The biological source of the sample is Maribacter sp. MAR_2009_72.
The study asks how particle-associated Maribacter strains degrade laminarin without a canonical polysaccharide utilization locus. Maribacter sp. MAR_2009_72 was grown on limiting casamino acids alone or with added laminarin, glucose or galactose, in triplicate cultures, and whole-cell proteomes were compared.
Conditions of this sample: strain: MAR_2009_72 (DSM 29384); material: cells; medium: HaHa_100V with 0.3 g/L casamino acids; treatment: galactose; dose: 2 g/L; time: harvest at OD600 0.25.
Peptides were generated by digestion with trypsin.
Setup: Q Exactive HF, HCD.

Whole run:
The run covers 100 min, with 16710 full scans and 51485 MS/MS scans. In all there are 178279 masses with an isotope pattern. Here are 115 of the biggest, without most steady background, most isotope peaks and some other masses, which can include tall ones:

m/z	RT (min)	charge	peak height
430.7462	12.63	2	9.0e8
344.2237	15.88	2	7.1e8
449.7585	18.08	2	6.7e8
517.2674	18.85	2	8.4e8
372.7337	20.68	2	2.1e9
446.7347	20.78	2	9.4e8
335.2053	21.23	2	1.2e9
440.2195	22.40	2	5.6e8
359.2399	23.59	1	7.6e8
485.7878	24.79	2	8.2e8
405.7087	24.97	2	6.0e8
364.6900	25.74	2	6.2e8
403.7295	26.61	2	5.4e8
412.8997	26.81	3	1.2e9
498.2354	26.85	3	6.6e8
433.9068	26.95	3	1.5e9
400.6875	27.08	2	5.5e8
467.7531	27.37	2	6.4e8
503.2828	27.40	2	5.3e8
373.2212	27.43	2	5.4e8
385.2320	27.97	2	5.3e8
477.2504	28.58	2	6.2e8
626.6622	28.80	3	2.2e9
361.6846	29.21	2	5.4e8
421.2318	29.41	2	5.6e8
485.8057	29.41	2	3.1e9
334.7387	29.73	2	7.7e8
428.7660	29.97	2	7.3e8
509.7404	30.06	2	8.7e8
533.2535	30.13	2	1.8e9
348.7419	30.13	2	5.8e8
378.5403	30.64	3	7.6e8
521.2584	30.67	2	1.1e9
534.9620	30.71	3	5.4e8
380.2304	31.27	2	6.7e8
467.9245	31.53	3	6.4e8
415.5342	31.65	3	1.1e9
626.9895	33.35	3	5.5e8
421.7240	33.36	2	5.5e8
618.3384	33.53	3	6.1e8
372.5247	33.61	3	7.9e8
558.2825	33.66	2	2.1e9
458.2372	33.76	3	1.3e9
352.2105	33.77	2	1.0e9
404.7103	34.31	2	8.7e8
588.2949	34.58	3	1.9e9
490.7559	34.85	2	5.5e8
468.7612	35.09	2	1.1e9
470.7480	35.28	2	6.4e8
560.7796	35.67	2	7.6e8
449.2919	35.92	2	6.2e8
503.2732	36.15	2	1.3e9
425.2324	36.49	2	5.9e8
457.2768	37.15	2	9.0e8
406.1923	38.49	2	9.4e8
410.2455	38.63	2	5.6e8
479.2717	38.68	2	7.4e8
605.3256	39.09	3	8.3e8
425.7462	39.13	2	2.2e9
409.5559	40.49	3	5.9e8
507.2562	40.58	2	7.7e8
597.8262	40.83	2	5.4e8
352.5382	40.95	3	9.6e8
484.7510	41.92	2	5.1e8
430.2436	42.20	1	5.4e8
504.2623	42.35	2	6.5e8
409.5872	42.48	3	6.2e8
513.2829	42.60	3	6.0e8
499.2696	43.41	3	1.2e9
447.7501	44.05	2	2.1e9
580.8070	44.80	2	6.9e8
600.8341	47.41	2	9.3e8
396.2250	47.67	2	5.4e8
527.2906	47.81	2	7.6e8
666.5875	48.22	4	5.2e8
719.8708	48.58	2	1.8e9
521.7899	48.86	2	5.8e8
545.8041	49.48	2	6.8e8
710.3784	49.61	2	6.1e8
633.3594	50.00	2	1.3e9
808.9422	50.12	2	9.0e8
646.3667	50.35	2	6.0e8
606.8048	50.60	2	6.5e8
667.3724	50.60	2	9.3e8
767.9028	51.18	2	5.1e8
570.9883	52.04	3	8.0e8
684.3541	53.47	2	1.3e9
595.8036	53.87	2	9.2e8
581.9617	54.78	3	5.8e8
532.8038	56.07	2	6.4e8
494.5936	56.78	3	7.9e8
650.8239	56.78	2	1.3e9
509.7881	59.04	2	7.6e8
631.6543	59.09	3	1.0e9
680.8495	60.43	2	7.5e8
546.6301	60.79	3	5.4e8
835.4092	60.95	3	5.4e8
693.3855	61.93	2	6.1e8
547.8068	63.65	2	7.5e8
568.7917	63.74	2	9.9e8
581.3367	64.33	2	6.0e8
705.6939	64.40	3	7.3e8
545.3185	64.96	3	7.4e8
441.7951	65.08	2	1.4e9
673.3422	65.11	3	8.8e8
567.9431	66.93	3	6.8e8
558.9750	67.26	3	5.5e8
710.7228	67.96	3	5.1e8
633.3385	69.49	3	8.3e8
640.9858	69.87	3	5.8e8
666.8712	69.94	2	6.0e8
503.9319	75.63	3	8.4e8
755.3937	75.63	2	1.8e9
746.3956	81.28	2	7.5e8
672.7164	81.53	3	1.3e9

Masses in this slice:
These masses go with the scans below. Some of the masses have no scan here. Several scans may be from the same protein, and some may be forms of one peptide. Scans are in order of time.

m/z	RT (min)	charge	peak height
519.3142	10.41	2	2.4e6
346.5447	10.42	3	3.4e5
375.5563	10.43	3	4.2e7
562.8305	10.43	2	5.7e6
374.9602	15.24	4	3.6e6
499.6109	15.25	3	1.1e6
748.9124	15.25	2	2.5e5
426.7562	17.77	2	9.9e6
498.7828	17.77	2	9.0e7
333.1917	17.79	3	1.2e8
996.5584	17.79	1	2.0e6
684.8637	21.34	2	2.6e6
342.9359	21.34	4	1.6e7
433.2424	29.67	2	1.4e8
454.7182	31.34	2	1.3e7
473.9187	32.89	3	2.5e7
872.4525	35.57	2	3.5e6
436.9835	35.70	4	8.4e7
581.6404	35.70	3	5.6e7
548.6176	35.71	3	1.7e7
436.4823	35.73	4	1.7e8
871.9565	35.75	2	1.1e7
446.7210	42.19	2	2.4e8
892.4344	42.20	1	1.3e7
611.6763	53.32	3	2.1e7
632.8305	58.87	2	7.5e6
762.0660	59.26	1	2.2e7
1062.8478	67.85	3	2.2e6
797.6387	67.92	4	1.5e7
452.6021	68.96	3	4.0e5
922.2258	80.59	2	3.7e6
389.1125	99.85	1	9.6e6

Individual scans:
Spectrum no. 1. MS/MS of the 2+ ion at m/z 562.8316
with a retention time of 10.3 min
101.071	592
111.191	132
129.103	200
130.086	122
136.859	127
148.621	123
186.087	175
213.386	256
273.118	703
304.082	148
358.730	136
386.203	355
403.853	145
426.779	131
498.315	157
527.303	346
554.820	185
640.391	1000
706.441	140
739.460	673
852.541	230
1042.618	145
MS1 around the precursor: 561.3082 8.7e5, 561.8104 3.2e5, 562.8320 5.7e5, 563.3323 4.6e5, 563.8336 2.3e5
Sequence: SGQLVLSHRK - fairly high, 90%
Source protein: Small ribosomal subunit protein bS1 (SAMN05192540_0069, A0A1H4J1W1, Maribacter dokdonensis)
Fragment assignments: {"y4": 527.30, "y5": 640.39, "y6": 739.46, "y7": 852.54, "y7²⁺": 426.78, "b3": 273.12, "b4": 386.20, "y1-H2O": 129.10, "y1-NH3": 130.09, "GQ internal": 186.09, "Q immonium": 101.07}

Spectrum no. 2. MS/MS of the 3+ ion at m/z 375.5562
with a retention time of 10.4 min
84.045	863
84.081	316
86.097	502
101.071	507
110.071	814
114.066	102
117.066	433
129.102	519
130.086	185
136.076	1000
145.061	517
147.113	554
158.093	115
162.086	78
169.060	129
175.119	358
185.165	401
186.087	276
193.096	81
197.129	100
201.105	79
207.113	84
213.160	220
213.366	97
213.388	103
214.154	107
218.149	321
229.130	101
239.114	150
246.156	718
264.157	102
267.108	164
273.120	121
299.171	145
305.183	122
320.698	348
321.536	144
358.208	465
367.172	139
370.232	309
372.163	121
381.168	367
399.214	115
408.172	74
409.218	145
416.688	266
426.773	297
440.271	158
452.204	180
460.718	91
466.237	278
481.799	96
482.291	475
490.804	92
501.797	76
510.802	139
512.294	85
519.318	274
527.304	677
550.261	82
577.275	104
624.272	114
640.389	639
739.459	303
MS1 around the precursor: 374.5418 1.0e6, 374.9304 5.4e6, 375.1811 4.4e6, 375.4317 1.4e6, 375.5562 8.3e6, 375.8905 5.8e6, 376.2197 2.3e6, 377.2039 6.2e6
Same neutral mass as scan 1, at another charge and at about the same time. The peaks in common include scan 1's b3, y4, y5, y6 and y7²⁺.
Sequence: SGQLVLSHRK - high, 99%
Source protein: Small ribosomal subunit protein bS1 (SAMN05192540_0069, A0A1H4J1W1, Maribacter dokdonensis)
Fragment assignments: {"y1": 147.11, "y3": 440.27, "y4": 527.30, "y4²⁺": 264.16, "y5": 640.39, "y5²⁺": 320.70, "y6": 739.46, "y6²⁺": 370.23, "y7²⁺": 426.77, "y8²⁺": 490.80, "y9²⁺": 519.32, "b2": 145.06, "b3": 273.12, "y1-H2O": 129.10, "y1-NH3": 130.09, "y8-H2O²⁺": 481.80, "y8-NH3²⁺": 482.29, "y9-NH3²⁺": 510.80, "a2": 117.07, "GQ-CO internal": 158.09, "LV-CO internal": 185.17, "GQ internal": 186.09, "LV internal": 213.16, "GQL internal": 299.17, "Q-NH3 immonium": 84.05, "K-NH3 immonium": 84.08, "L/I immonium": 86.10, "Q immonium": 101.07, "H immonium": 110.07}

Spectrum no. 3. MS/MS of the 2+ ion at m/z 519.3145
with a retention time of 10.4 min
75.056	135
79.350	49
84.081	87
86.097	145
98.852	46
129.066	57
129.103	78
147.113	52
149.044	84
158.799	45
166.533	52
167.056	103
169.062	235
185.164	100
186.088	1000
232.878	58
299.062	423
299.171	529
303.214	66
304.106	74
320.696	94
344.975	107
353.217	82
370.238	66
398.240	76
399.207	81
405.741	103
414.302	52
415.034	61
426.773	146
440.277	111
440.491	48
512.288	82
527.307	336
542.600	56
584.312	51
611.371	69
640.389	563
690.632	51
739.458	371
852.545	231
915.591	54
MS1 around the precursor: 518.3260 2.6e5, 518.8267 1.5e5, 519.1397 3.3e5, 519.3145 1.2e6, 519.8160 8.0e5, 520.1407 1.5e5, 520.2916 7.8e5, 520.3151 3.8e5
Against scan 2, the neutral mass is about 87.03 Da lighter. The two peak together, so the shorter may have broken off the longer in the ion source. Recurring here: that scan's y1, y3, y4, y5, y5²⁺, y6, y6²⁺ and y7²⁺. Moved by the same mass: that scan's b3 to 186.09 (b2 here).
Sequence: GQLVLSHRK - high, 99%
Source protein: Small ribosomal subunit protein bS1 (SAMN05192540_0069, A0A1H4J1W1, Maribacter dokdonensis)
Fragment assignments: {"y1": 147.11, "y2": 303.21, "y3": 440.28, "y4": 527.31, "y5": 640.39, "y5²⁺": 320.70, "y6": 739.46, "y6²⁺": 370.24, "y7": 852.55, "y7²⁺": 426.77, "b2": 186.09, "b3": 299.17, "b4": 398.24, "y1-H2O": 129.10, "b2-NH3": 169.06, "K-NH3 immonium": 84.08, "L/I immonium": 86.10}

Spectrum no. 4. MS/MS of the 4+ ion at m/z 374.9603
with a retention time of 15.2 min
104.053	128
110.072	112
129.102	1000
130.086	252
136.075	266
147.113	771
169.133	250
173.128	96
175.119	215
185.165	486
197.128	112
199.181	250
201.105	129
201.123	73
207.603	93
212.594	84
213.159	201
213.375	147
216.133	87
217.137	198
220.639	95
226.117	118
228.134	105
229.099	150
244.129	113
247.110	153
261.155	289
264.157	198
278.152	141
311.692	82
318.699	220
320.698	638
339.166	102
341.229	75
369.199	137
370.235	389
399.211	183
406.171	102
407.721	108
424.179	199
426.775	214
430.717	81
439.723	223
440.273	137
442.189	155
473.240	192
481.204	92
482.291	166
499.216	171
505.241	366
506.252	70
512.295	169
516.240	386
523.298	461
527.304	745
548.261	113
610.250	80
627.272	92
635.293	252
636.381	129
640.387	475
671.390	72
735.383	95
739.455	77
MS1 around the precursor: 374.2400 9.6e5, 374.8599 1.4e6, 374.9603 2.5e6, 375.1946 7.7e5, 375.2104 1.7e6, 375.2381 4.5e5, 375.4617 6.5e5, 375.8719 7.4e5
Compared with scan 1, the neutral mass is about 372.16 Da heavier. The peaks in common include scan 1's y4, y5, y6 and y7²⁺.
Sequence: EDKSGQLVLSHRK - high, 99%
Source protein: Small ribosomal subunit protein bS1 (SAMN05192540_0069, A0A1H4J1W1, Maribacter dokdonensis)
Fragment assignments: {"y1": 147.11, "y3": 440.27, "y3²⁺": 220.64, "y4": 527.30, "y4²⁺": 264.16, "y5": 640.39, "y5²⁺": 320.70, "y6": 739.46, "y6²⁺": 370.24, "y7²⁺": 426.78, "y1-H2O": 129.10, "y1-NH3": 130.09, "y5-H2O²⁺": 311.69, "y8-NH3²⁺": 482.29, "b4-H2O": 442.19, "b5-H2O": 499.22, "b6-H2O": 627.27, "H immonium": 110.07}

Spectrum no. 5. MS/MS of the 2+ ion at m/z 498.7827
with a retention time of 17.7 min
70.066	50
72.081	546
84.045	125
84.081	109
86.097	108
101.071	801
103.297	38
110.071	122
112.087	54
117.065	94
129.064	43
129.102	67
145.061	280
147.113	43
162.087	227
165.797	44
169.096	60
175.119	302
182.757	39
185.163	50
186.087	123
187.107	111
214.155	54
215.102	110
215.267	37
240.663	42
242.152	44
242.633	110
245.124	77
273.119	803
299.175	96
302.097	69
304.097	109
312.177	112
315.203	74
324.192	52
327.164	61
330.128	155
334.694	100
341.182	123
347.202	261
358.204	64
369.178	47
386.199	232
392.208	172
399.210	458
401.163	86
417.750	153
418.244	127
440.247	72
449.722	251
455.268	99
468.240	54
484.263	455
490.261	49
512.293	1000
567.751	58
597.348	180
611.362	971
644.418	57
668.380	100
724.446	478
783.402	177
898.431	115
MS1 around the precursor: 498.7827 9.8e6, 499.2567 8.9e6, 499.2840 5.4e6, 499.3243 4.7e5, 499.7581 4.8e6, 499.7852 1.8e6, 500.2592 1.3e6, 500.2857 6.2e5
Compared with scan 2, the neutral mass is about 128.10 Da lighter. Recurring here: that scan's b2 and b3. Moved by the same mass, divided by the ion's charge: that scan's y3 to 312.18 (y2 here), y4 to 399.21 (y3 here), y5 to 512.29 (y4 here), y6 to 611.36 (y5 here), y9²⁺ to 455.27 (y8²⁺ here).
Sequence: SGQLVLSHR - high, 99%
Source protein: Small ribosomal subunit protein bS1 (SAMN05192540_0069, A0A1H4J1W1, Maribacter dokdonensis)
Fragment assignments: {"y1": 175.12, "y2": 312.18, "y3": 399.21, "y4": 512.29, "y5": 611.36, "y6": 724.45, "y8²⁺": 455.27, "b2": 145.06, "b3": 273.12, "b4": 386.20, "y7-H2O²⁺": 417.75, "y7-NH3²⁺": 418.24, "b4-NH3": 369.18, "b5-NH3": 468.24, "a2": 117.07, "a3": 245.12, "GQ internal": 186.09, "QL-CO internal": 214.16, "QL internal": 242.15, "V immonium": 72.08, "Q-NH3 immonium": 84.05, "L/I immonium": 86.10, "Q immonium": 101.07, "H immonium": 110.07, "R-NH3 immonium": 112.09}

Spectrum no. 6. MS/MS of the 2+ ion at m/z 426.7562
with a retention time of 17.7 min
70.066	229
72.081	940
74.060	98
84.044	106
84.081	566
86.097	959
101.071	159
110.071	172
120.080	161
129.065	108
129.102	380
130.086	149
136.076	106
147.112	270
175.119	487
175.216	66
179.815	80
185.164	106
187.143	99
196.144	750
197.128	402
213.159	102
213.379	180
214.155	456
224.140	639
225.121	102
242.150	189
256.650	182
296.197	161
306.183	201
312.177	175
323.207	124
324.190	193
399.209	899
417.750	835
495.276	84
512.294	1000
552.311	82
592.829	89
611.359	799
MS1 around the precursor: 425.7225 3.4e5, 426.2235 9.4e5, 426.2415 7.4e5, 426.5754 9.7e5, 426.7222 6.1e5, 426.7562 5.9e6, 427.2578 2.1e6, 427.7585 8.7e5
Relative to scan 5, the neutral mass is about 144.05 Da lighter. The two peak together, so the shorter may have broken off the longer in the ion source. Recurring here: that scan's y1, y2, y3, y4 and y5. Shifted by that mass: scan 5's b4 to 242.15 (b2 here).
Sequence: QLVLSHR - high, 99%
Source protein: Small ribosomal subunit protein bS1 (SAMN05192540_0069, A0A1H4J1W1, Maribacter dokdonensis)
Fragment assignments: {"y1": 175.12, "y2": 312.18, "y3": 399.21, "y4": 512.29, "y4²⁺": 256.65, "y5": 611.36, "y5²⁺": 306.18, "b2": 242.15, "b2-H2O": 224.14, "b2-NH3": 225.12, "b3-H2O": 323.21, "b3-NH3": 324.19, "a1": 101.07, "a2": 214.16, "p-H2O²⁺": 417.75, "LV-CO internal": 185.16, "LV internal": 213.16, "V immonium": 72.08, "Q-NH3 immonium": 84.04, "L/I immonium": 86.10, "H immonium": 110.07}

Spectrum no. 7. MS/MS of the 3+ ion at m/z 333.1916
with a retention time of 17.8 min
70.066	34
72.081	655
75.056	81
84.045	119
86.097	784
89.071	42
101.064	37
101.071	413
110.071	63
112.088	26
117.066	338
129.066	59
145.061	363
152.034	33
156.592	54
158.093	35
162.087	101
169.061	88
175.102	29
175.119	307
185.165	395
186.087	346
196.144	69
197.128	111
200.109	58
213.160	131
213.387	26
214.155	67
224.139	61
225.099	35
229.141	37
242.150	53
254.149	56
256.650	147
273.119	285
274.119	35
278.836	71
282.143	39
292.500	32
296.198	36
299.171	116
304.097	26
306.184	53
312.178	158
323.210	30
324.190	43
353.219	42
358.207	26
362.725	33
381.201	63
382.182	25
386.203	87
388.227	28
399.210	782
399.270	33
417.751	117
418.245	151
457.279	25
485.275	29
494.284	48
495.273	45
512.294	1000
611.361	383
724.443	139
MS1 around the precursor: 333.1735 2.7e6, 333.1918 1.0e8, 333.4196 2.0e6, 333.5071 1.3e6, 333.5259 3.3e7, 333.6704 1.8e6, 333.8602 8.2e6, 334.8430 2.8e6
Sequence: SGQLVLSHR at M+1 - high, 99%
Source protein: Small ribosomal subunit protein bS1 (SAMN05192540_0069, A0A1H4J1W1, Maribacter dokdonensis)
Fragment assignments: {"y1": 175.12, "y2": 312.18, "y2²⁺": 156.59, "y3": 399.21, "y3²⁺": 200.11, "y4": 512.29, "y4²⁺": 256.65, "y5": 611.36, "y5²⁺": 306.18, "y6": 724.44, "y6²⁺": 362.73, "b2": 145.06, "b3": 273.12, "b4": 386.20, "b5": 485.28, "y1-NH3": 158.09, "y3-H2O": 381.20, "y3-NH3": 382.18, "y4-H2O": 494.28, "y7-H2O²⁺": 417.75, "y7-NH3²⁺": 418.25, "a2": 117.07, "a4": 358.21, "a5": 457.28, "LV-CO internal": 185.17, "GQ internal": 186.09, "LV internal": 213.16, "QL-CO internal": 214.16, "SH internal": 225.10, "QL internal": 242.15, "GQL internal": 299.17, "V immonium": 72.08, "Q-NH3 immonium": 84.05, "L/I immonium": 86.10, "Q immonium": 101.07, "H immonium": 110.07, "R-NH3 immonium": 112.09}

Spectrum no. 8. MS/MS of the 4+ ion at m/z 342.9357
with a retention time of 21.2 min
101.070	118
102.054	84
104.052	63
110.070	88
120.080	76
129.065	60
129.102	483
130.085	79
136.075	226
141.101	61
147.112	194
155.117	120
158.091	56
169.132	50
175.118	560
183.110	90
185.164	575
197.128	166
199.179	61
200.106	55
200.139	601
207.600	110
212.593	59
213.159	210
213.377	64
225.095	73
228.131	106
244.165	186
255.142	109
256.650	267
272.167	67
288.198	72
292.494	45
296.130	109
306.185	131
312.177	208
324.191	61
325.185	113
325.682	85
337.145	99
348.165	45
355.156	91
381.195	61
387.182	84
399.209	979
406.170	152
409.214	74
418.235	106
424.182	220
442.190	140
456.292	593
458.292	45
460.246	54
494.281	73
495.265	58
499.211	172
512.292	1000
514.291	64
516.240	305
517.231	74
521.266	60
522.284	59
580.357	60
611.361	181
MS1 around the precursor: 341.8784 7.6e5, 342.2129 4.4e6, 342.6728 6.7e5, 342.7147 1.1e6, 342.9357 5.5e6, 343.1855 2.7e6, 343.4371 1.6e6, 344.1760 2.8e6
Relative to scan 4, this peptide measures about 128.10 Da lighter. Moved by the same mass, divided by the ion's charge: that scan's y3 to 312.18 (y2 here), y4 to 399.21 (y3 here), y4²⁺ to 200.11 (y3²⁺ here), y5 to 512.29 (y4 here), y5²⁺ to 256.65 (y4²⁺ here).
Sequence: EDKSGQLVLSHR - high, 99%
Source protein: Small ribosomal subunit protein bS1 (SAMN05192540_0069, A0A1H4J1W1, Maribacter dokdonensis)
Fragment assignments: {"y1": 175.12, "y2": 312.18, "y3": 399.21, "y3²⁺": 200.11, "y4": 512.29, "y4²⁺": 256.65, "y5": 611.36, "y5²⁺": 306.19, "y1-NH3": 158.09, "y3-H2O": 381.20, "y4-H2O": 494.28, "y4-NH3": 495.27, "b4-H2O": 442.19, "b5-H2O": 499.21, "a1": 102.05, "LV-CO internal": 185.16, "LV internal": 213.16, "Q immonium": 101.07, "H immonium": 110.07}

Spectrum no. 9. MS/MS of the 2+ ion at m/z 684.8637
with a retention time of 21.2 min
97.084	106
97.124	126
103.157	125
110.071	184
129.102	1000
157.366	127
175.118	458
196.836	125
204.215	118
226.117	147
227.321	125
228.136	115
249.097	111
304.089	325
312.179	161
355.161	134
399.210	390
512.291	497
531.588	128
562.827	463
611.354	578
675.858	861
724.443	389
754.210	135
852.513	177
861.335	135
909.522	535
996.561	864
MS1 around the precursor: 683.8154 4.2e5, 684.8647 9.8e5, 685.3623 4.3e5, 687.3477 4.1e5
The same neutral mass as scan 8, in a different charge state and at about the same time. Recurring here: that scan's y1, y2, y3, y4 and y5.
Sequence: EDKSGQLVLSHR - high, 99%
Source protein: Small ribosomal subunit protein bS1 (SAMN05192540_0069, A0A1H4J1W1, Maribacter dokdonensis)
Fragment assignments: {"y1": 175.12, "y2": 312.18, "y3": 399.21, "y4": 512.29, "y5": 611.35, "y6": 724.44, "y7": 852.51, "y8": 909.52, "y9": 996.56, "y10²⁺": 562.83, "b3-H2O": 355.16, "p-H2O²⁺": 675.86, "H immonium": 110.07}

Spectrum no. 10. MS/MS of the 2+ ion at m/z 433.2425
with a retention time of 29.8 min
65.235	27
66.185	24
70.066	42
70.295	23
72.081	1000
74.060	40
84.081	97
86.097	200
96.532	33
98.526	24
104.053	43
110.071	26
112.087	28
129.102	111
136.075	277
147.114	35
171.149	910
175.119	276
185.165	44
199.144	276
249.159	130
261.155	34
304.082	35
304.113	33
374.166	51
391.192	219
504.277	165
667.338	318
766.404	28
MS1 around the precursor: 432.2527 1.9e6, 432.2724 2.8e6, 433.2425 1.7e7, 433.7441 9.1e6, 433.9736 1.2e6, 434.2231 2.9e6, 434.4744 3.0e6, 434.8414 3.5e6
Sequence: VVYITDR - low, 50%; or VVYLTDR - low, 50%
Source protein: Small ribosomal subunit protein bS1 (SAMN05192540_0069, A0A1H4J1W1, Maribacter dokdonensis)
Fragment assignments under the best match: {"y1": 175.12, "y3": 391.19, "y4": 504.28, "y5": 667.34, "y6": 766.40, "b2": 199.14, "y3-NH3": 374.17, "a2": 171.15, "V immonium": 72.08, "T immonium": 74.06, "L/I immonium": 86.10, "R-NH3 immonium": 112.09, "Y immonium": 136.08}

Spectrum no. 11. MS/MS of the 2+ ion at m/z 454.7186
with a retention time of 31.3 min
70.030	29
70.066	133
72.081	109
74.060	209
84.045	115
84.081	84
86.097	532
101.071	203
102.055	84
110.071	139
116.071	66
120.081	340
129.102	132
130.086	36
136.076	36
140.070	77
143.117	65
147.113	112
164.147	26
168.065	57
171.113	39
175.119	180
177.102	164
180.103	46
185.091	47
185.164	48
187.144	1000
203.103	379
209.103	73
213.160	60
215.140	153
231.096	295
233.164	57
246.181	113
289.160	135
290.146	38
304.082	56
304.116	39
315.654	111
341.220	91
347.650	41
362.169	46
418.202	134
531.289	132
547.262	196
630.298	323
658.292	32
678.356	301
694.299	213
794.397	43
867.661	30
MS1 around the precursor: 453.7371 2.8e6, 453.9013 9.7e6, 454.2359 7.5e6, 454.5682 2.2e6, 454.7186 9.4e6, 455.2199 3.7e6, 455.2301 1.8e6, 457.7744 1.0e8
Sequence: TIM[+15.9949]AWDR - fairly high, 95%
Source protein: Small ribosomal subunit protein bS1 (SAMN05192540_0069, A0A1H4J1W1, Maribacter dokdonensis)
Fragment assignments: {"y1": 175.12, "y2": 290.15, "y4": 547.26, "y5": 694.30, "y5²⁺": 347.65, "b2": 215.14, "b3": 362.17, "y5-CH4SO": 630.30, "y5-CH4SO²⁺": 315.65, "a1": 74.06, "a2": 187.14, "L/I immonium": 86.10}

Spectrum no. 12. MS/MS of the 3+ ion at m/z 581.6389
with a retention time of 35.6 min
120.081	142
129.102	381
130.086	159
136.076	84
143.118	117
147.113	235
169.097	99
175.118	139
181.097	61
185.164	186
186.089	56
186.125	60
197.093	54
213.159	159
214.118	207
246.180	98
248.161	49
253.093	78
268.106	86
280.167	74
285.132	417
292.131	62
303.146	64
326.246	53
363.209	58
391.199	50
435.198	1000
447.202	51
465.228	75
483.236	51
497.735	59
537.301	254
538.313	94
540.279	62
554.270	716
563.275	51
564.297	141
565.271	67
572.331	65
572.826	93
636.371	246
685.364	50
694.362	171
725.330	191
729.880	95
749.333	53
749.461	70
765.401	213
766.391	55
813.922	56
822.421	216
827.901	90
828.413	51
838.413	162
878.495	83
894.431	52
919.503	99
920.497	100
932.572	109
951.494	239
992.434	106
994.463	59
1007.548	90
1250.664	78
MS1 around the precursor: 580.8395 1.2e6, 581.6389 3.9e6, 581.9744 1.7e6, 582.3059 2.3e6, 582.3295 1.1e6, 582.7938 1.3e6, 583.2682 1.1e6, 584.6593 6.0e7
Sequence: VNAAHDKEEIVSGFVK - high, 99%
Source protein: Small ribosomal subunit protein bS1 (SAMN05192540_0069, A0A1H4J1W1, Maribacter dokdonensis)
Fragment assignments: {"y1": 147.11, "y2": 246.18, "y5": 537.30, "y6": 636.37, "y7": 749.46, "y8": 878.50, "y9": 1007.55, "y11": 1250.66, "y12²⁺": 694.36, "y13²⁺": 729.88, "y14²⁺": 765.40, "y15²⁺": 822.42, "b2": 214.12, "b9": 994.46, "b9²⁺": 497.74, "b10²⁺": 554.27, "y1-H2O": 129.10, "y1-NH3": 130.09, "y12-H2O²⁺": 685.36, "b2-NH3": 197.09, "a2": 186.13, "SGF internal": 292.13, "VSGF internal": 391.20, "F immonium": 120.08}
Likely interfering peptide: VIILSSSTDTK, 2+, precursor 582.33. Ions: b2 213.16, y2 248.16, b3 326.25, y7 725.33, y8 838.41, y9 951.49

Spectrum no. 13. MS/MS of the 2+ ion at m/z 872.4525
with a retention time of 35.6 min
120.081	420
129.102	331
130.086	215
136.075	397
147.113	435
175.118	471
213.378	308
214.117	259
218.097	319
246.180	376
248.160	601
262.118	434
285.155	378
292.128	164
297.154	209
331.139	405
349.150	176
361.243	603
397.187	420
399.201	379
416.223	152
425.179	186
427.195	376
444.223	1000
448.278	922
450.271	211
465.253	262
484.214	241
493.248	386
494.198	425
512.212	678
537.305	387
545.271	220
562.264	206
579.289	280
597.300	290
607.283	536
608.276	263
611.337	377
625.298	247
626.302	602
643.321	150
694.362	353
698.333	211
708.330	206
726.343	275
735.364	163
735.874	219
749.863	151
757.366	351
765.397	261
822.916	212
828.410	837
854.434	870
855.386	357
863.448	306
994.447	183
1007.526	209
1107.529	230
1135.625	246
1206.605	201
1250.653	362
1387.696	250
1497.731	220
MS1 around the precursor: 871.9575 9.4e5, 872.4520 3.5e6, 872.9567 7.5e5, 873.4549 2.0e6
Sequence: VNAAHDKEEIVSGFVK at M+1 - high, 99%
Source protein: Small ribosomal subunit protein bS1 (SAMN05192540_0069, A0A1H4J1W1, Maribacter dokdonensis)
Fragment assignments: {"y1": 147.11, "y2": 246.18, "y4": 450.27, "y5": 537.31, "y9": 1007.53, "y10": 1135.63, "y11": 1250.65, "y12": 1387.70, "y12²⁺": 694.36, "y14²⁺": 765.40, "b2": 214.12, "b3": 285.16, "b5": 493.25, "b6": 608.28, "b9": 994.45, "b10": 1107.53, "b11": 1206.61, "b14": 1497.73, "y1-H2O": 129.10, "y1-NH3": 130.09, "b10-H2O²⁺": 545.27, "a5": 465.25, "p-NH3²⁺": 863.45, "SGF internal": 292.13, "F immonium": 120.08}

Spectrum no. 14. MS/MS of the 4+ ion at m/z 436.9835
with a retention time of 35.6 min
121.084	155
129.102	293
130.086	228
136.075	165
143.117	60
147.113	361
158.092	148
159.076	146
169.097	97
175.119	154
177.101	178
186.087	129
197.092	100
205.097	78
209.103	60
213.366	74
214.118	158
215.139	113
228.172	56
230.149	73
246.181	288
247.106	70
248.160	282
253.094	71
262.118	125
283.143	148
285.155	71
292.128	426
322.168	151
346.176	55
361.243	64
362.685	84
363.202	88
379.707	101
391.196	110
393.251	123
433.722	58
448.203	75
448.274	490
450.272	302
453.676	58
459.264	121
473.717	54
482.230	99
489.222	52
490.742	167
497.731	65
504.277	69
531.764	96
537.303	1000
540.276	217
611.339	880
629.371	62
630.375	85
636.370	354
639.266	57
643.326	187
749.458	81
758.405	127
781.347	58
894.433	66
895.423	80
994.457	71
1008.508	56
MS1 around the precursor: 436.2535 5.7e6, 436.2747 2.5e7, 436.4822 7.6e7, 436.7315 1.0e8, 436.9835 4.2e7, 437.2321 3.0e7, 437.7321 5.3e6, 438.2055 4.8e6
Sequence: VNAAHDKEEIVSGFVK at M+2 - high, 99%
Source protein: Small ribosomal subunit protein bS1 (SAMN05192540_0069, A0A1H4J1W1, Maribacter dokdonensis)
Fragment assignments: {"y1": 147.11, "y2": 246.18, "y3": 393.25, "y4": 450.27, "y5": 537.30, "y6": 636.37, "y7": 749.46, "y9²⁺": 504.28, "b2": 214.12, "b3": 285.16, "b9": 994.46, "b9²⁺": 497.73, "y1-H2O": 129.10, "y1-NH3": 130.09, "y2-H2O": 228.17, "b2-NH3": 197.09, "b9-NH3²⁺": 489.22, "SGF internal": 292.13, "VSGF internal": 391.20}

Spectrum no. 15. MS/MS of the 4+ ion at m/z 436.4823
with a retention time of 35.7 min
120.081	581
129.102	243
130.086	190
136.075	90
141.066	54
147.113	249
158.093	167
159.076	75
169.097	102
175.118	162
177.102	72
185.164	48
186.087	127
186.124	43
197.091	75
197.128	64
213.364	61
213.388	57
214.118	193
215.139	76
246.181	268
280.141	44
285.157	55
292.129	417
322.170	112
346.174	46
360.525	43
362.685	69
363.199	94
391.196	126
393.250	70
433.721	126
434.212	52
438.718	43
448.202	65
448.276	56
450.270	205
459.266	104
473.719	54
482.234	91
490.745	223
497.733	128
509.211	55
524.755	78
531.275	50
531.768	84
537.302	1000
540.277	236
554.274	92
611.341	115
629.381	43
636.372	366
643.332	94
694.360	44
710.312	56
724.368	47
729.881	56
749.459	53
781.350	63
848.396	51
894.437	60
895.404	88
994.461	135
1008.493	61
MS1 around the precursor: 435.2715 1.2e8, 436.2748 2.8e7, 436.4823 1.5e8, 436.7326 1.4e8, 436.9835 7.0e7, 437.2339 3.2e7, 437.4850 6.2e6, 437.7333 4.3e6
The same neutral mass as scan 12, at another charge and at about the same time. The peaks in common include scan 12's b10²⁺, y1, y2, y5, y6, y7, y12²⁺ and y13²⁺.
Sequence: VNAAHDKEEIVSGFVK - high, 99%
Source protein: Small ribosomal subunit protein bS1 (SAMN05192540_0069, A0A1H4J1W1, Maribacter dokdonensis)
Fragment assignments: {"y1": 147.11, "y2": 246.18, "y3": 393.25, "y3²⁺": 197.13, "y4": 450.27, "y5": 537.30, "y6": 636.37, "y7": 749.46, "y12²⁺": 694.36, "y13²⁺": 729.88, "b2": 214.12, "b3": 285.16, "b9": 994.46, "b9²⁺": 497.73, "b10²⁺": 554.27, "y1-H2O": 129.10, "y1-NH3": 130.09, "b2-NH3": 197.09, "b8-NH3": 848.40, "a2": 186.12, "NA-CO internal": 158.09, "NA internal": 186.09, "AAH internal": 280.14, "SGF internal": 292.13, "VSGF internal": 391.20, "F immonium": 120.08}

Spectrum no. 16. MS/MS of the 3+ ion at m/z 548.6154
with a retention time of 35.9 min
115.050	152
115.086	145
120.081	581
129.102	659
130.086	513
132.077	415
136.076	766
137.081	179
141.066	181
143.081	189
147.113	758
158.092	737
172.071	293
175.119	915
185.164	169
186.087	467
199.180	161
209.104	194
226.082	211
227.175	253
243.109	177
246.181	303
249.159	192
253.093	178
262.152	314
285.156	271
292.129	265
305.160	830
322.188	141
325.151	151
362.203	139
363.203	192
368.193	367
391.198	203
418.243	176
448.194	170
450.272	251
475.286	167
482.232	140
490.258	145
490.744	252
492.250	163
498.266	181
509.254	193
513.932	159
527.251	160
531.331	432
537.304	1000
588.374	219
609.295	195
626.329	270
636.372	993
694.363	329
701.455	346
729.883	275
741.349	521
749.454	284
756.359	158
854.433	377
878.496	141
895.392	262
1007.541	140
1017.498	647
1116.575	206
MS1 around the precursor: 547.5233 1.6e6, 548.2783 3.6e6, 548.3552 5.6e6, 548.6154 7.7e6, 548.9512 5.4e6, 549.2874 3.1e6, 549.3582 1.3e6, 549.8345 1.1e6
Compared with scan 12, this peptide measures about 99.07 Da lighter. The two peak together, so the shorter may have broken off the longer in the ion source. Shared peaks include that scan's y2, y5, y6, y7, y8, y9, y12²⁺ and y13²⁺. Shifted by that mass, divided by the ion's charge: scan 12's b9 to 895.39 (b8 here), b9²⁺ to 448.19 (b8²⁺ here).
Sequence: NAAHDKEEIVSGFVK - high, 99%
Source protein: Small ribosomal subunit protein bS1 (SAMN05192540_0069, A0A1H4J1W1, Maribacter dokdonensis)
Fragment assignments: {"y1": 147.11, "y2": 246.18, "y4": 450.27, "y5": 537.30, "y6": 636.37, "y7": 749.45, "y8": 878.50, "y9": 1007.54, "y12²⁺": 694.36, "y13²⁺": 729.88, "b2": 186.09, "b8": 895.39, "b8²⁺": 448.19, "y1-H2O": 129.10, "y1-NH3": 130.09, "a2": 158.09, "SGF internal": 292.13, "VSGF internal": 391.20, "F immonium": 120.08}

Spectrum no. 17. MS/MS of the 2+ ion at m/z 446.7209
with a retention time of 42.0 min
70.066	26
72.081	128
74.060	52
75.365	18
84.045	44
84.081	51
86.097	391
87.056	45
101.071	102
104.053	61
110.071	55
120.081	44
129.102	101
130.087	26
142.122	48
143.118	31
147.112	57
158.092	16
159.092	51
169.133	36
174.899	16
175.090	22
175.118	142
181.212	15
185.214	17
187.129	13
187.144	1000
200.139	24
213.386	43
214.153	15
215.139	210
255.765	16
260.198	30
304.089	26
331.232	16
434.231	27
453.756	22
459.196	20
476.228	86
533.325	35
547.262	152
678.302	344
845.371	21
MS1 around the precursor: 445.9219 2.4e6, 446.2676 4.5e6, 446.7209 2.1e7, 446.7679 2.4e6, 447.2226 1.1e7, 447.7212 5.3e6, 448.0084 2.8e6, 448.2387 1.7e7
Compared with scan 11, this peptide measures about 16.00 Da lighter. The peaks in common include that scan's b2, y1 and y4. Shifted by that mass: that scan's y5 to 678.30.
Sequence: TIMAWDR - fairly high, 85%; or other - very low, 15%
Source protein: Small ribosomal subunit protein bS1 (SAMN05192540_0069, A0A1H4J1W1, Maribacter dokdonensis)
Fragment assignments: {"y1": 175.12, "y3": 476.23, "y4": 547.26, "y5": 678.30, "b2": 215.14, "y1-NH3": 158.09, "y3-NH3": 459.20, "a1": 74.06, "a2": 187.14, "L/I immonium": 86.10, "M immonium": 104.05, "W immonium": 159.09}

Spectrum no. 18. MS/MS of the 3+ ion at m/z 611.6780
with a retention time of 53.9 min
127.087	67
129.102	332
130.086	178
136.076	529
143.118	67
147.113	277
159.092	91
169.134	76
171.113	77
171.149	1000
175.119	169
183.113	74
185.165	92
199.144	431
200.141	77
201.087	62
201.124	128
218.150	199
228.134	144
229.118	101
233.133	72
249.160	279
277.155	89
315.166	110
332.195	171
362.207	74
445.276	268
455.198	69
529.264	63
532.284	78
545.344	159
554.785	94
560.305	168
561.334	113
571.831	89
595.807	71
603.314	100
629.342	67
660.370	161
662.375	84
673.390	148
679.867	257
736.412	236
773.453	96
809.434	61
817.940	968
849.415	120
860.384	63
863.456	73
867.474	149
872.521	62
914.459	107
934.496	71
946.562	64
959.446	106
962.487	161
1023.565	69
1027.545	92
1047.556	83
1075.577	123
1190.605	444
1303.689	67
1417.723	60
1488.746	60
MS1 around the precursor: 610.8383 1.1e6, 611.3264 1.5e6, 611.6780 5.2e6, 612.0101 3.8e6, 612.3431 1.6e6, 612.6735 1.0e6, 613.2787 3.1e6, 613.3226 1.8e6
Sequence: VVYITDREAIIDINAK - low, 50%; or VVYLTDREAIIDINAK - low, 50%
Source protein: Small ribosomal subunit protein bS1 (SAMN05192540_0069, A0A1H4J1W1, Maribacter dokdonensis)
Fragment assignments under the best match: {"y1": 147.11, "y2": 218.15, "y3": 332.20, "y4": 445.28, "y5": 560.31, "y6": 673.39, "y10²⁺": 571.83, "y11²⁺": 629.34, "y12²⁺": 679.87, "y13²⁺": 736.41, "y14²⁺": 817.94, "y15²⁺": 867.47, "b2": 199.14, "b3": 362.21, "b9": 1047.56, "y1-H2O": 129.10, "y1-NH3": 130.09, "y2-H2O": 200.14, "y2-NH3": 201.12, "y3-NH3": 315.17, "y14-NH3²⁺": 809.43, "a2": 171.15, "EA internal": 201.09, "IN internal": 228.13, "ID internal": 229.12, "YI-CO internal": 249.16, "YI internal": 277.16, "Y immonium": 136.08}

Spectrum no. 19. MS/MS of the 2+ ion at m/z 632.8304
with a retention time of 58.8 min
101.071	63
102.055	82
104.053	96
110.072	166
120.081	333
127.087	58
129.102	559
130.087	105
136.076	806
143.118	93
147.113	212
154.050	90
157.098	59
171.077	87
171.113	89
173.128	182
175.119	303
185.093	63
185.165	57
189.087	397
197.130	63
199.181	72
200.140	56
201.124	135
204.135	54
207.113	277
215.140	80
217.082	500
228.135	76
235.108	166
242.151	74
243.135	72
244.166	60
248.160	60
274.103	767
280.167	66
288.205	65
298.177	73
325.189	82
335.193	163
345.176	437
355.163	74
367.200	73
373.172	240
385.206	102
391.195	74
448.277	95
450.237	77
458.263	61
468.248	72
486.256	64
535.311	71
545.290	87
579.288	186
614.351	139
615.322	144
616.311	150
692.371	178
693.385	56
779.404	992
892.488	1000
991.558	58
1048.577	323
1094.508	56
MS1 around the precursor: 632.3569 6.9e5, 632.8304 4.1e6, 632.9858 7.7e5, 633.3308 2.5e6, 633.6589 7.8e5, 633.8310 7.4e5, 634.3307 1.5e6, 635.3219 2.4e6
Sequence: SEGVISLNE[+14.0157]FR - fairly high, 85%; or other - very low, 15%
Source protein: Small ribosomal subunit protein bS1 (SAMN05192540_0069, A0A1H4J1W1, Maribacter dokdonensis)
Fragment assignments: {"y1": 175.12, "y4": 579.29, "y5": 692.37, "y6": 779.40, "y7": 892.49, "y8": 991.56, "y9": 1048.58, "b2": 217.08, "b3": 274.10, "b4": 373.17, "b5": 486.26, "b4-H2O": 355.16, "b5-H2O": 468.25, "a2": 189.09, "a4": 345.18, "a5": 458.26, "GV-CO internal": 129.10, "GV internal": 157.10, "IS-CO internal": 173.13, "LN-CO internal": 200.14, "IS internal": 201.12, "LN internal": 228.14, "E immonium": 102.06, "F immonium": 120.08}

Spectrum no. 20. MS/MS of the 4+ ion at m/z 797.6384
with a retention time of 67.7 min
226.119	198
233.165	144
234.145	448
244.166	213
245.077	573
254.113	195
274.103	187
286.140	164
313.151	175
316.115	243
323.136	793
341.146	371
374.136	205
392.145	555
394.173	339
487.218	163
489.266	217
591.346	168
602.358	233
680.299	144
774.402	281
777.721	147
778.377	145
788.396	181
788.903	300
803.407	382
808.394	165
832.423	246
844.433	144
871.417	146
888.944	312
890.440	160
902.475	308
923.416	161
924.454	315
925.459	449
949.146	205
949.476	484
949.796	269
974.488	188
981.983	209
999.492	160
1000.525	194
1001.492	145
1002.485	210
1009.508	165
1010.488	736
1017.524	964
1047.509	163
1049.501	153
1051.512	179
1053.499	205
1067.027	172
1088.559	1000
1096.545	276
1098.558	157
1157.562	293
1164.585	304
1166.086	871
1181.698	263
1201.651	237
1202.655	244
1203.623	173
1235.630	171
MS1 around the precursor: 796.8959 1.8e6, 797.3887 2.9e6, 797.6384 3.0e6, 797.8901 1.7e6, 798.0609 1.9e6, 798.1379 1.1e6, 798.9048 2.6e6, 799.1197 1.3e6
Sequence: Q[+0.9840]AAAADEAKPTLGDANDALQALKDKMEADSK - low, 45%; or QAAAADEAKPTLGDANDALQALKDKMEADSK at M+1 - low, 45%
Source protein: a variant or close relative of Small ribosomal subunit protein bS1 (SAMN05192540_0069, A0A1H4J1W1, Maribacter dokdonensis)
Fragment assignments under the best match: {"y2": 234.15, "y6": 680.30, "y7": 808.39, "y8": 923.42, "y9": 1051.51, "y10": 1164.59, "y11": 1235.63, "y14²⁺": 774.40, "y16²⁺": 888.94, "y17²⁺": 924.45, "y18²⁺": 981.98, "y19²⁺": 1010.49, "y20²⁺": 1067.03, "y22²⁺": 1166.09, "y22³⁺": 777.72, "y26³⁺": 925.46, "y27³⁺": 949.15, "y19-H2O²⁺": 1001.49, "y22-NH3²⁺": 1157.56, "b3-H2O": 254.11, "ADS internal": 274.10, "LGD internal": 286.14, "ADE internal": 316.12, "y27³⁺ 13C": 949.48}

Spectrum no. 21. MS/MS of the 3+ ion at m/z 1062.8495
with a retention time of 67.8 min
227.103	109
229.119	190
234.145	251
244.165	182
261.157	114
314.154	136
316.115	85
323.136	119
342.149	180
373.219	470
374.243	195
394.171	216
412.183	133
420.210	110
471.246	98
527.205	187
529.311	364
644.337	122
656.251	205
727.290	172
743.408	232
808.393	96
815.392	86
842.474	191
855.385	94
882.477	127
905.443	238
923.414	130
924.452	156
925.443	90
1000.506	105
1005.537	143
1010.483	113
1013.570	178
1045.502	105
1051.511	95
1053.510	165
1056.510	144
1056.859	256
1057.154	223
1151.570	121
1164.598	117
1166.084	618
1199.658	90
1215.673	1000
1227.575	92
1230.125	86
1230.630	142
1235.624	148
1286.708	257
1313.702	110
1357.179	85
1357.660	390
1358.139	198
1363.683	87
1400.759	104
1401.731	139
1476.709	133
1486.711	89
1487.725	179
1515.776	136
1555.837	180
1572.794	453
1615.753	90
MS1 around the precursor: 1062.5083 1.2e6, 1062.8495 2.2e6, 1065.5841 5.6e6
Sequence: QAAAADEAKPTLGDANDALQALKDKMEADSK - fairly high, 90%
Source protein: a variant or close relative of Small ribosomal subunit protein bS1 (SAMN05192540_0069, A0A1H4J1W1, Maribacter dokdonensis)
Fragment assignments: {"y2": 234.15, "y4": 420.21, "y7": 808.39, "y8": 923.41, "y9": 1051.51, "y10": 1164.60, "y11": 1235.62, "y12": 1363.68, "y17²⁺": 924.45, "y19²⁺": 1010.48, "y22²⁺": 1166.08, "y23²⁺": 1230.13, "p-H2O³⁺": 1056.86, "y23²⁺ 13C": 1230.63}

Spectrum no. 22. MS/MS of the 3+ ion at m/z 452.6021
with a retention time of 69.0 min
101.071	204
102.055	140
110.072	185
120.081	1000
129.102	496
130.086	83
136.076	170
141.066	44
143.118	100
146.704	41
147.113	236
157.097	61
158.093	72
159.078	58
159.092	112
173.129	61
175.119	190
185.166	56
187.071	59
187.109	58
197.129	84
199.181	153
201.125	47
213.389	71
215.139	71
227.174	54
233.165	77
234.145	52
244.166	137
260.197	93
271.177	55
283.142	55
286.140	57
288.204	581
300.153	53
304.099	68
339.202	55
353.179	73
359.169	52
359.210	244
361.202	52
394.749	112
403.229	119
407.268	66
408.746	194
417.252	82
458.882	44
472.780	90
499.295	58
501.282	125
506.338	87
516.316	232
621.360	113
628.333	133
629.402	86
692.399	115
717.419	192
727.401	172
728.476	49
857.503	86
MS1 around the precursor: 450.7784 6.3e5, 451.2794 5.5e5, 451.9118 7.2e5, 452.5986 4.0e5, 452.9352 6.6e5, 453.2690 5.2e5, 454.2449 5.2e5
Sequence: VGDKVEVLIDIR - high, 99%
Source protein: Small ribosomal subunit protein bS1 (SAMN05192540_0069, A0A1H4J1W1, Maribacter dokdonensis)
Fragment assignments: {"y1": 175.12, "y2": 288.20, "y3": 403.23, "y4": 516.32, "y5": 629.40, "y6": 728.48, "y7": 857.50, "b2": 157.10, "b5": 499.30, "b6": 628.33, "b7": 727.40, "y1-NH3": 158.09, "y2-NH3": 271.18, "a2": 129.10, "E immonium": 102.06}

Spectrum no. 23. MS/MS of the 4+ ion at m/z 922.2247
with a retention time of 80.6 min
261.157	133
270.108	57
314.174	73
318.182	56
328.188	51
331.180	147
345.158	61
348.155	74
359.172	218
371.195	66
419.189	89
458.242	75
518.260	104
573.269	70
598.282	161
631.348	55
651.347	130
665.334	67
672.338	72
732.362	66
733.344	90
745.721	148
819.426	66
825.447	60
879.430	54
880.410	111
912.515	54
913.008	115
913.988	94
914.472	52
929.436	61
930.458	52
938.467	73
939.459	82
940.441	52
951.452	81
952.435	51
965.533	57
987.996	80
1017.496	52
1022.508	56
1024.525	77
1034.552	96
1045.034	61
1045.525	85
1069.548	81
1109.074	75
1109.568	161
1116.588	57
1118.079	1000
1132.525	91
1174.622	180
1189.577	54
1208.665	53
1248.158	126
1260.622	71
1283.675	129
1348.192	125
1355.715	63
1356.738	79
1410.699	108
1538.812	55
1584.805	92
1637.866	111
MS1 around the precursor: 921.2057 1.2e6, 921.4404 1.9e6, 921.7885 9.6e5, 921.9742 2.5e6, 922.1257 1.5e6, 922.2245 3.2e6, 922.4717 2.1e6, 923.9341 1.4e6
Sequence: GGMIVDVFGIEAFLPGSQIDVKPIRDYDQYVNK at M+2 - high, 99%
Source protein: Small ribosomal subunit protein bS1 (SAMN05192540_0069, A0A1H4J1W1, Maribacter dokdonensis)
Fragment assignments: {"y2": 261.16, "y5": 651.35, "y7": 929.44, "y11": 1410.70, "y12": 1538.81, "y13": 1637.87, "y13²⁺": 819.43, "y18²⁺": 1069.55, "y19²⁺": 1118.08, "y19³⁺": 745.72, "y20²⁺": 1174.62, "y21²⁺": 1248.16, "y22²⁺": 1283.68, "y23²⁺": 1348.19, "b4": 359.17, "b5": 458.24, "b6": 573.27, "b7": 672.34, "b12": 1189.58, "y19-H2O²⁺": 1109.07, "y19-NH3²⁺": 1109.57, "a4": 331.18, "VDV internal": 314.17, "FGI internal": 318.18, "IVD internal": 328.19, "EAF internal": 348.16, "GIEA internal": 371.20, "PGSQID internal": 598.28}

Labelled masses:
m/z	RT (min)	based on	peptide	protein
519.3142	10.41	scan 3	GQLVLSHRK	Small ribosomal subunit protein bS1 (A0A1H4J1W1)
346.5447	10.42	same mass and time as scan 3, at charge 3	GQLVLSHRK	Small ribosomal subunit protein bS1 (A0A1H4J1W1)
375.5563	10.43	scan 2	SGQLVLSHRK	Small ribosomal subunit protein bS1 (A0A1H4J1W1)
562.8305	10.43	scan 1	SGQLVLSHRK	Small ribosomal subunit protein bS1 (A0A1H4J1W1)
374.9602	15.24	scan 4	EDKSGQLVLSHRK	Small ribosomal subunit protein bS1 (A0A1H4J1W1)
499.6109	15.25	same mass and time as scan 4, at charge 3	EDKSGQLVLSHRK	Small ribosomal subunit protein bS1 (A0A1H4J1W1)
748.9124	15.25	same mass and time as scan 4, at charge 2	EDKSGQLVLSHRK	Small ribosomal subunit protein bS1 (A0A1H4J1W1)
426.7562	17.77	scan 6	QLVLSHR	Small ribosomal subunit protein bS1 (A0A1H4J1W1)
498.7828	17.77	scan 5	SGQLVLSHR	Small ribosomal subunit protein bS1 (A0A1H4J1W1)
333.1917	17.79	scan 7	SGQLVLSHR at M+1	Small ribosomal subunit protein bS1 (A0A1H4J1W1)
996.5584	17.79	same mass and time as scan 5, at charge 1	SGQLVLSHR	Small ribosomal subunit protein bS1 (A0A1H4J1W1)
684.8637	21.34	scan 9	EDKSGQLVLSHR	Small ribosomal subunit protein bS1 (A0A1H4J1W1)
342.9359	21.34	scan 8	EDKSGQLVLSHR	Small ribosomal subunit protein bS1 (A0A1H4J1W1)
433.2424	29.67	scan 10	VVYITDR (I or L uncertain)	Small ribosomal subunit protein bS1 (A0A1H4J1W1)
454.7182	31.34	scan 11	TIM[+15.9949]AWDR	Small ribosomal subunit protein bS1 (A0A1H4J1W1)
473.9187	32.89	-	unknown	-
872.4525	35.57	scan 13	VNAAHDKEEIVSGFVK at M+1	Small ribosomal subunit protein bS1 (A0A1H4J1W1)
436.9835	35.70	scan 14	VNAAHDKEEIVSGFVK at M+2	Small ribosomal subunit protein bS1 (A0A1H4J1W1)
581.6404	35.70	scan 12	VNAAHDKEEIVSGFVK	Small ribosomal subunit protein bS1 (A0A1H4J1W1)
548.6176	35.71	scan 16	NAAHDKEEIVSGFVK	Small ribosomal subunit protein bS1 (A0A1H4J1W1)
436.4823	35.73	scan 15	VNAAHDKEEIVSGFVK	Small ribosomal subunit protein bS1 (A0A1H4J1W1)
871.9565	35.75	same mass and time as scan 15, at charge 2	VNAAHDKEEIVSGFVK	Small ribosomal subunit protein bS1 (A0A1H4J1W1)
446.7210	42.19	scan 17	TIMAWDR	Small ribosomal subunit protein bS1 (A0A1H4J1W1)
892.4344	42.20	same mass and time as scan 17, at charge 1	TIMAWDR	Small ribosomal subunit protein bS1 (A0A1H4J1W1)
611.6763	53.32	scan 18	VVYITDREAIIDINAK (I or L uncertain)	Small ribosomal subunit protein bS1 (A0A1H4J1W1)
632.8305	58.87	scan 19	SEGVISLNE[+14.0157]FR	Small ribosomal subunit protein bS1 (A0A1H4J1W1)
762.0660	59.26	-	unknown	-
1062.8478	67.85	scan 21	QAAAADEAKPTLGDANDALQALKDKMEADSK	a variant or close relative of Small ribosomal subunit protein bS1 (A0A1H4J1W1)
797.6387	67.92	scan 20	Q[+0.9840]AAAADEAKPTLGDANDALQALKDKMEADSK (uncertain)	a variant or close relative of Small ribosomal subunit protein bS1 (A0A1H4J1W1)
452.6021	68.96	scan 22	VGDKVEVLIDIR	Small ribosomal subunit protein bS1 (A0A1H4J1W1)
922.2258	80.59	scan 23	GGMIVDVFGIEAFLPGSQIDVKPIRDYDQYVNK at M+2	Small ribosomal subunit protein bS1 (A0A1H4J1W1)
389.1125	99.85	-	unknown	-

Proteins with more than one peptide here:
- Scans 1, 2, 3, 4, 5, 6, 7, 8, 9, 10, 11, 12, 13, 14, 15, 16, 17, 18, 19, 20, 21, 22 and 23: 15 peptides of Small ribosomal subunit protein bS1 (SAMN05192540_0069, A0A1H4J1W1, Maribacter dokdonensis) or of its close relatives.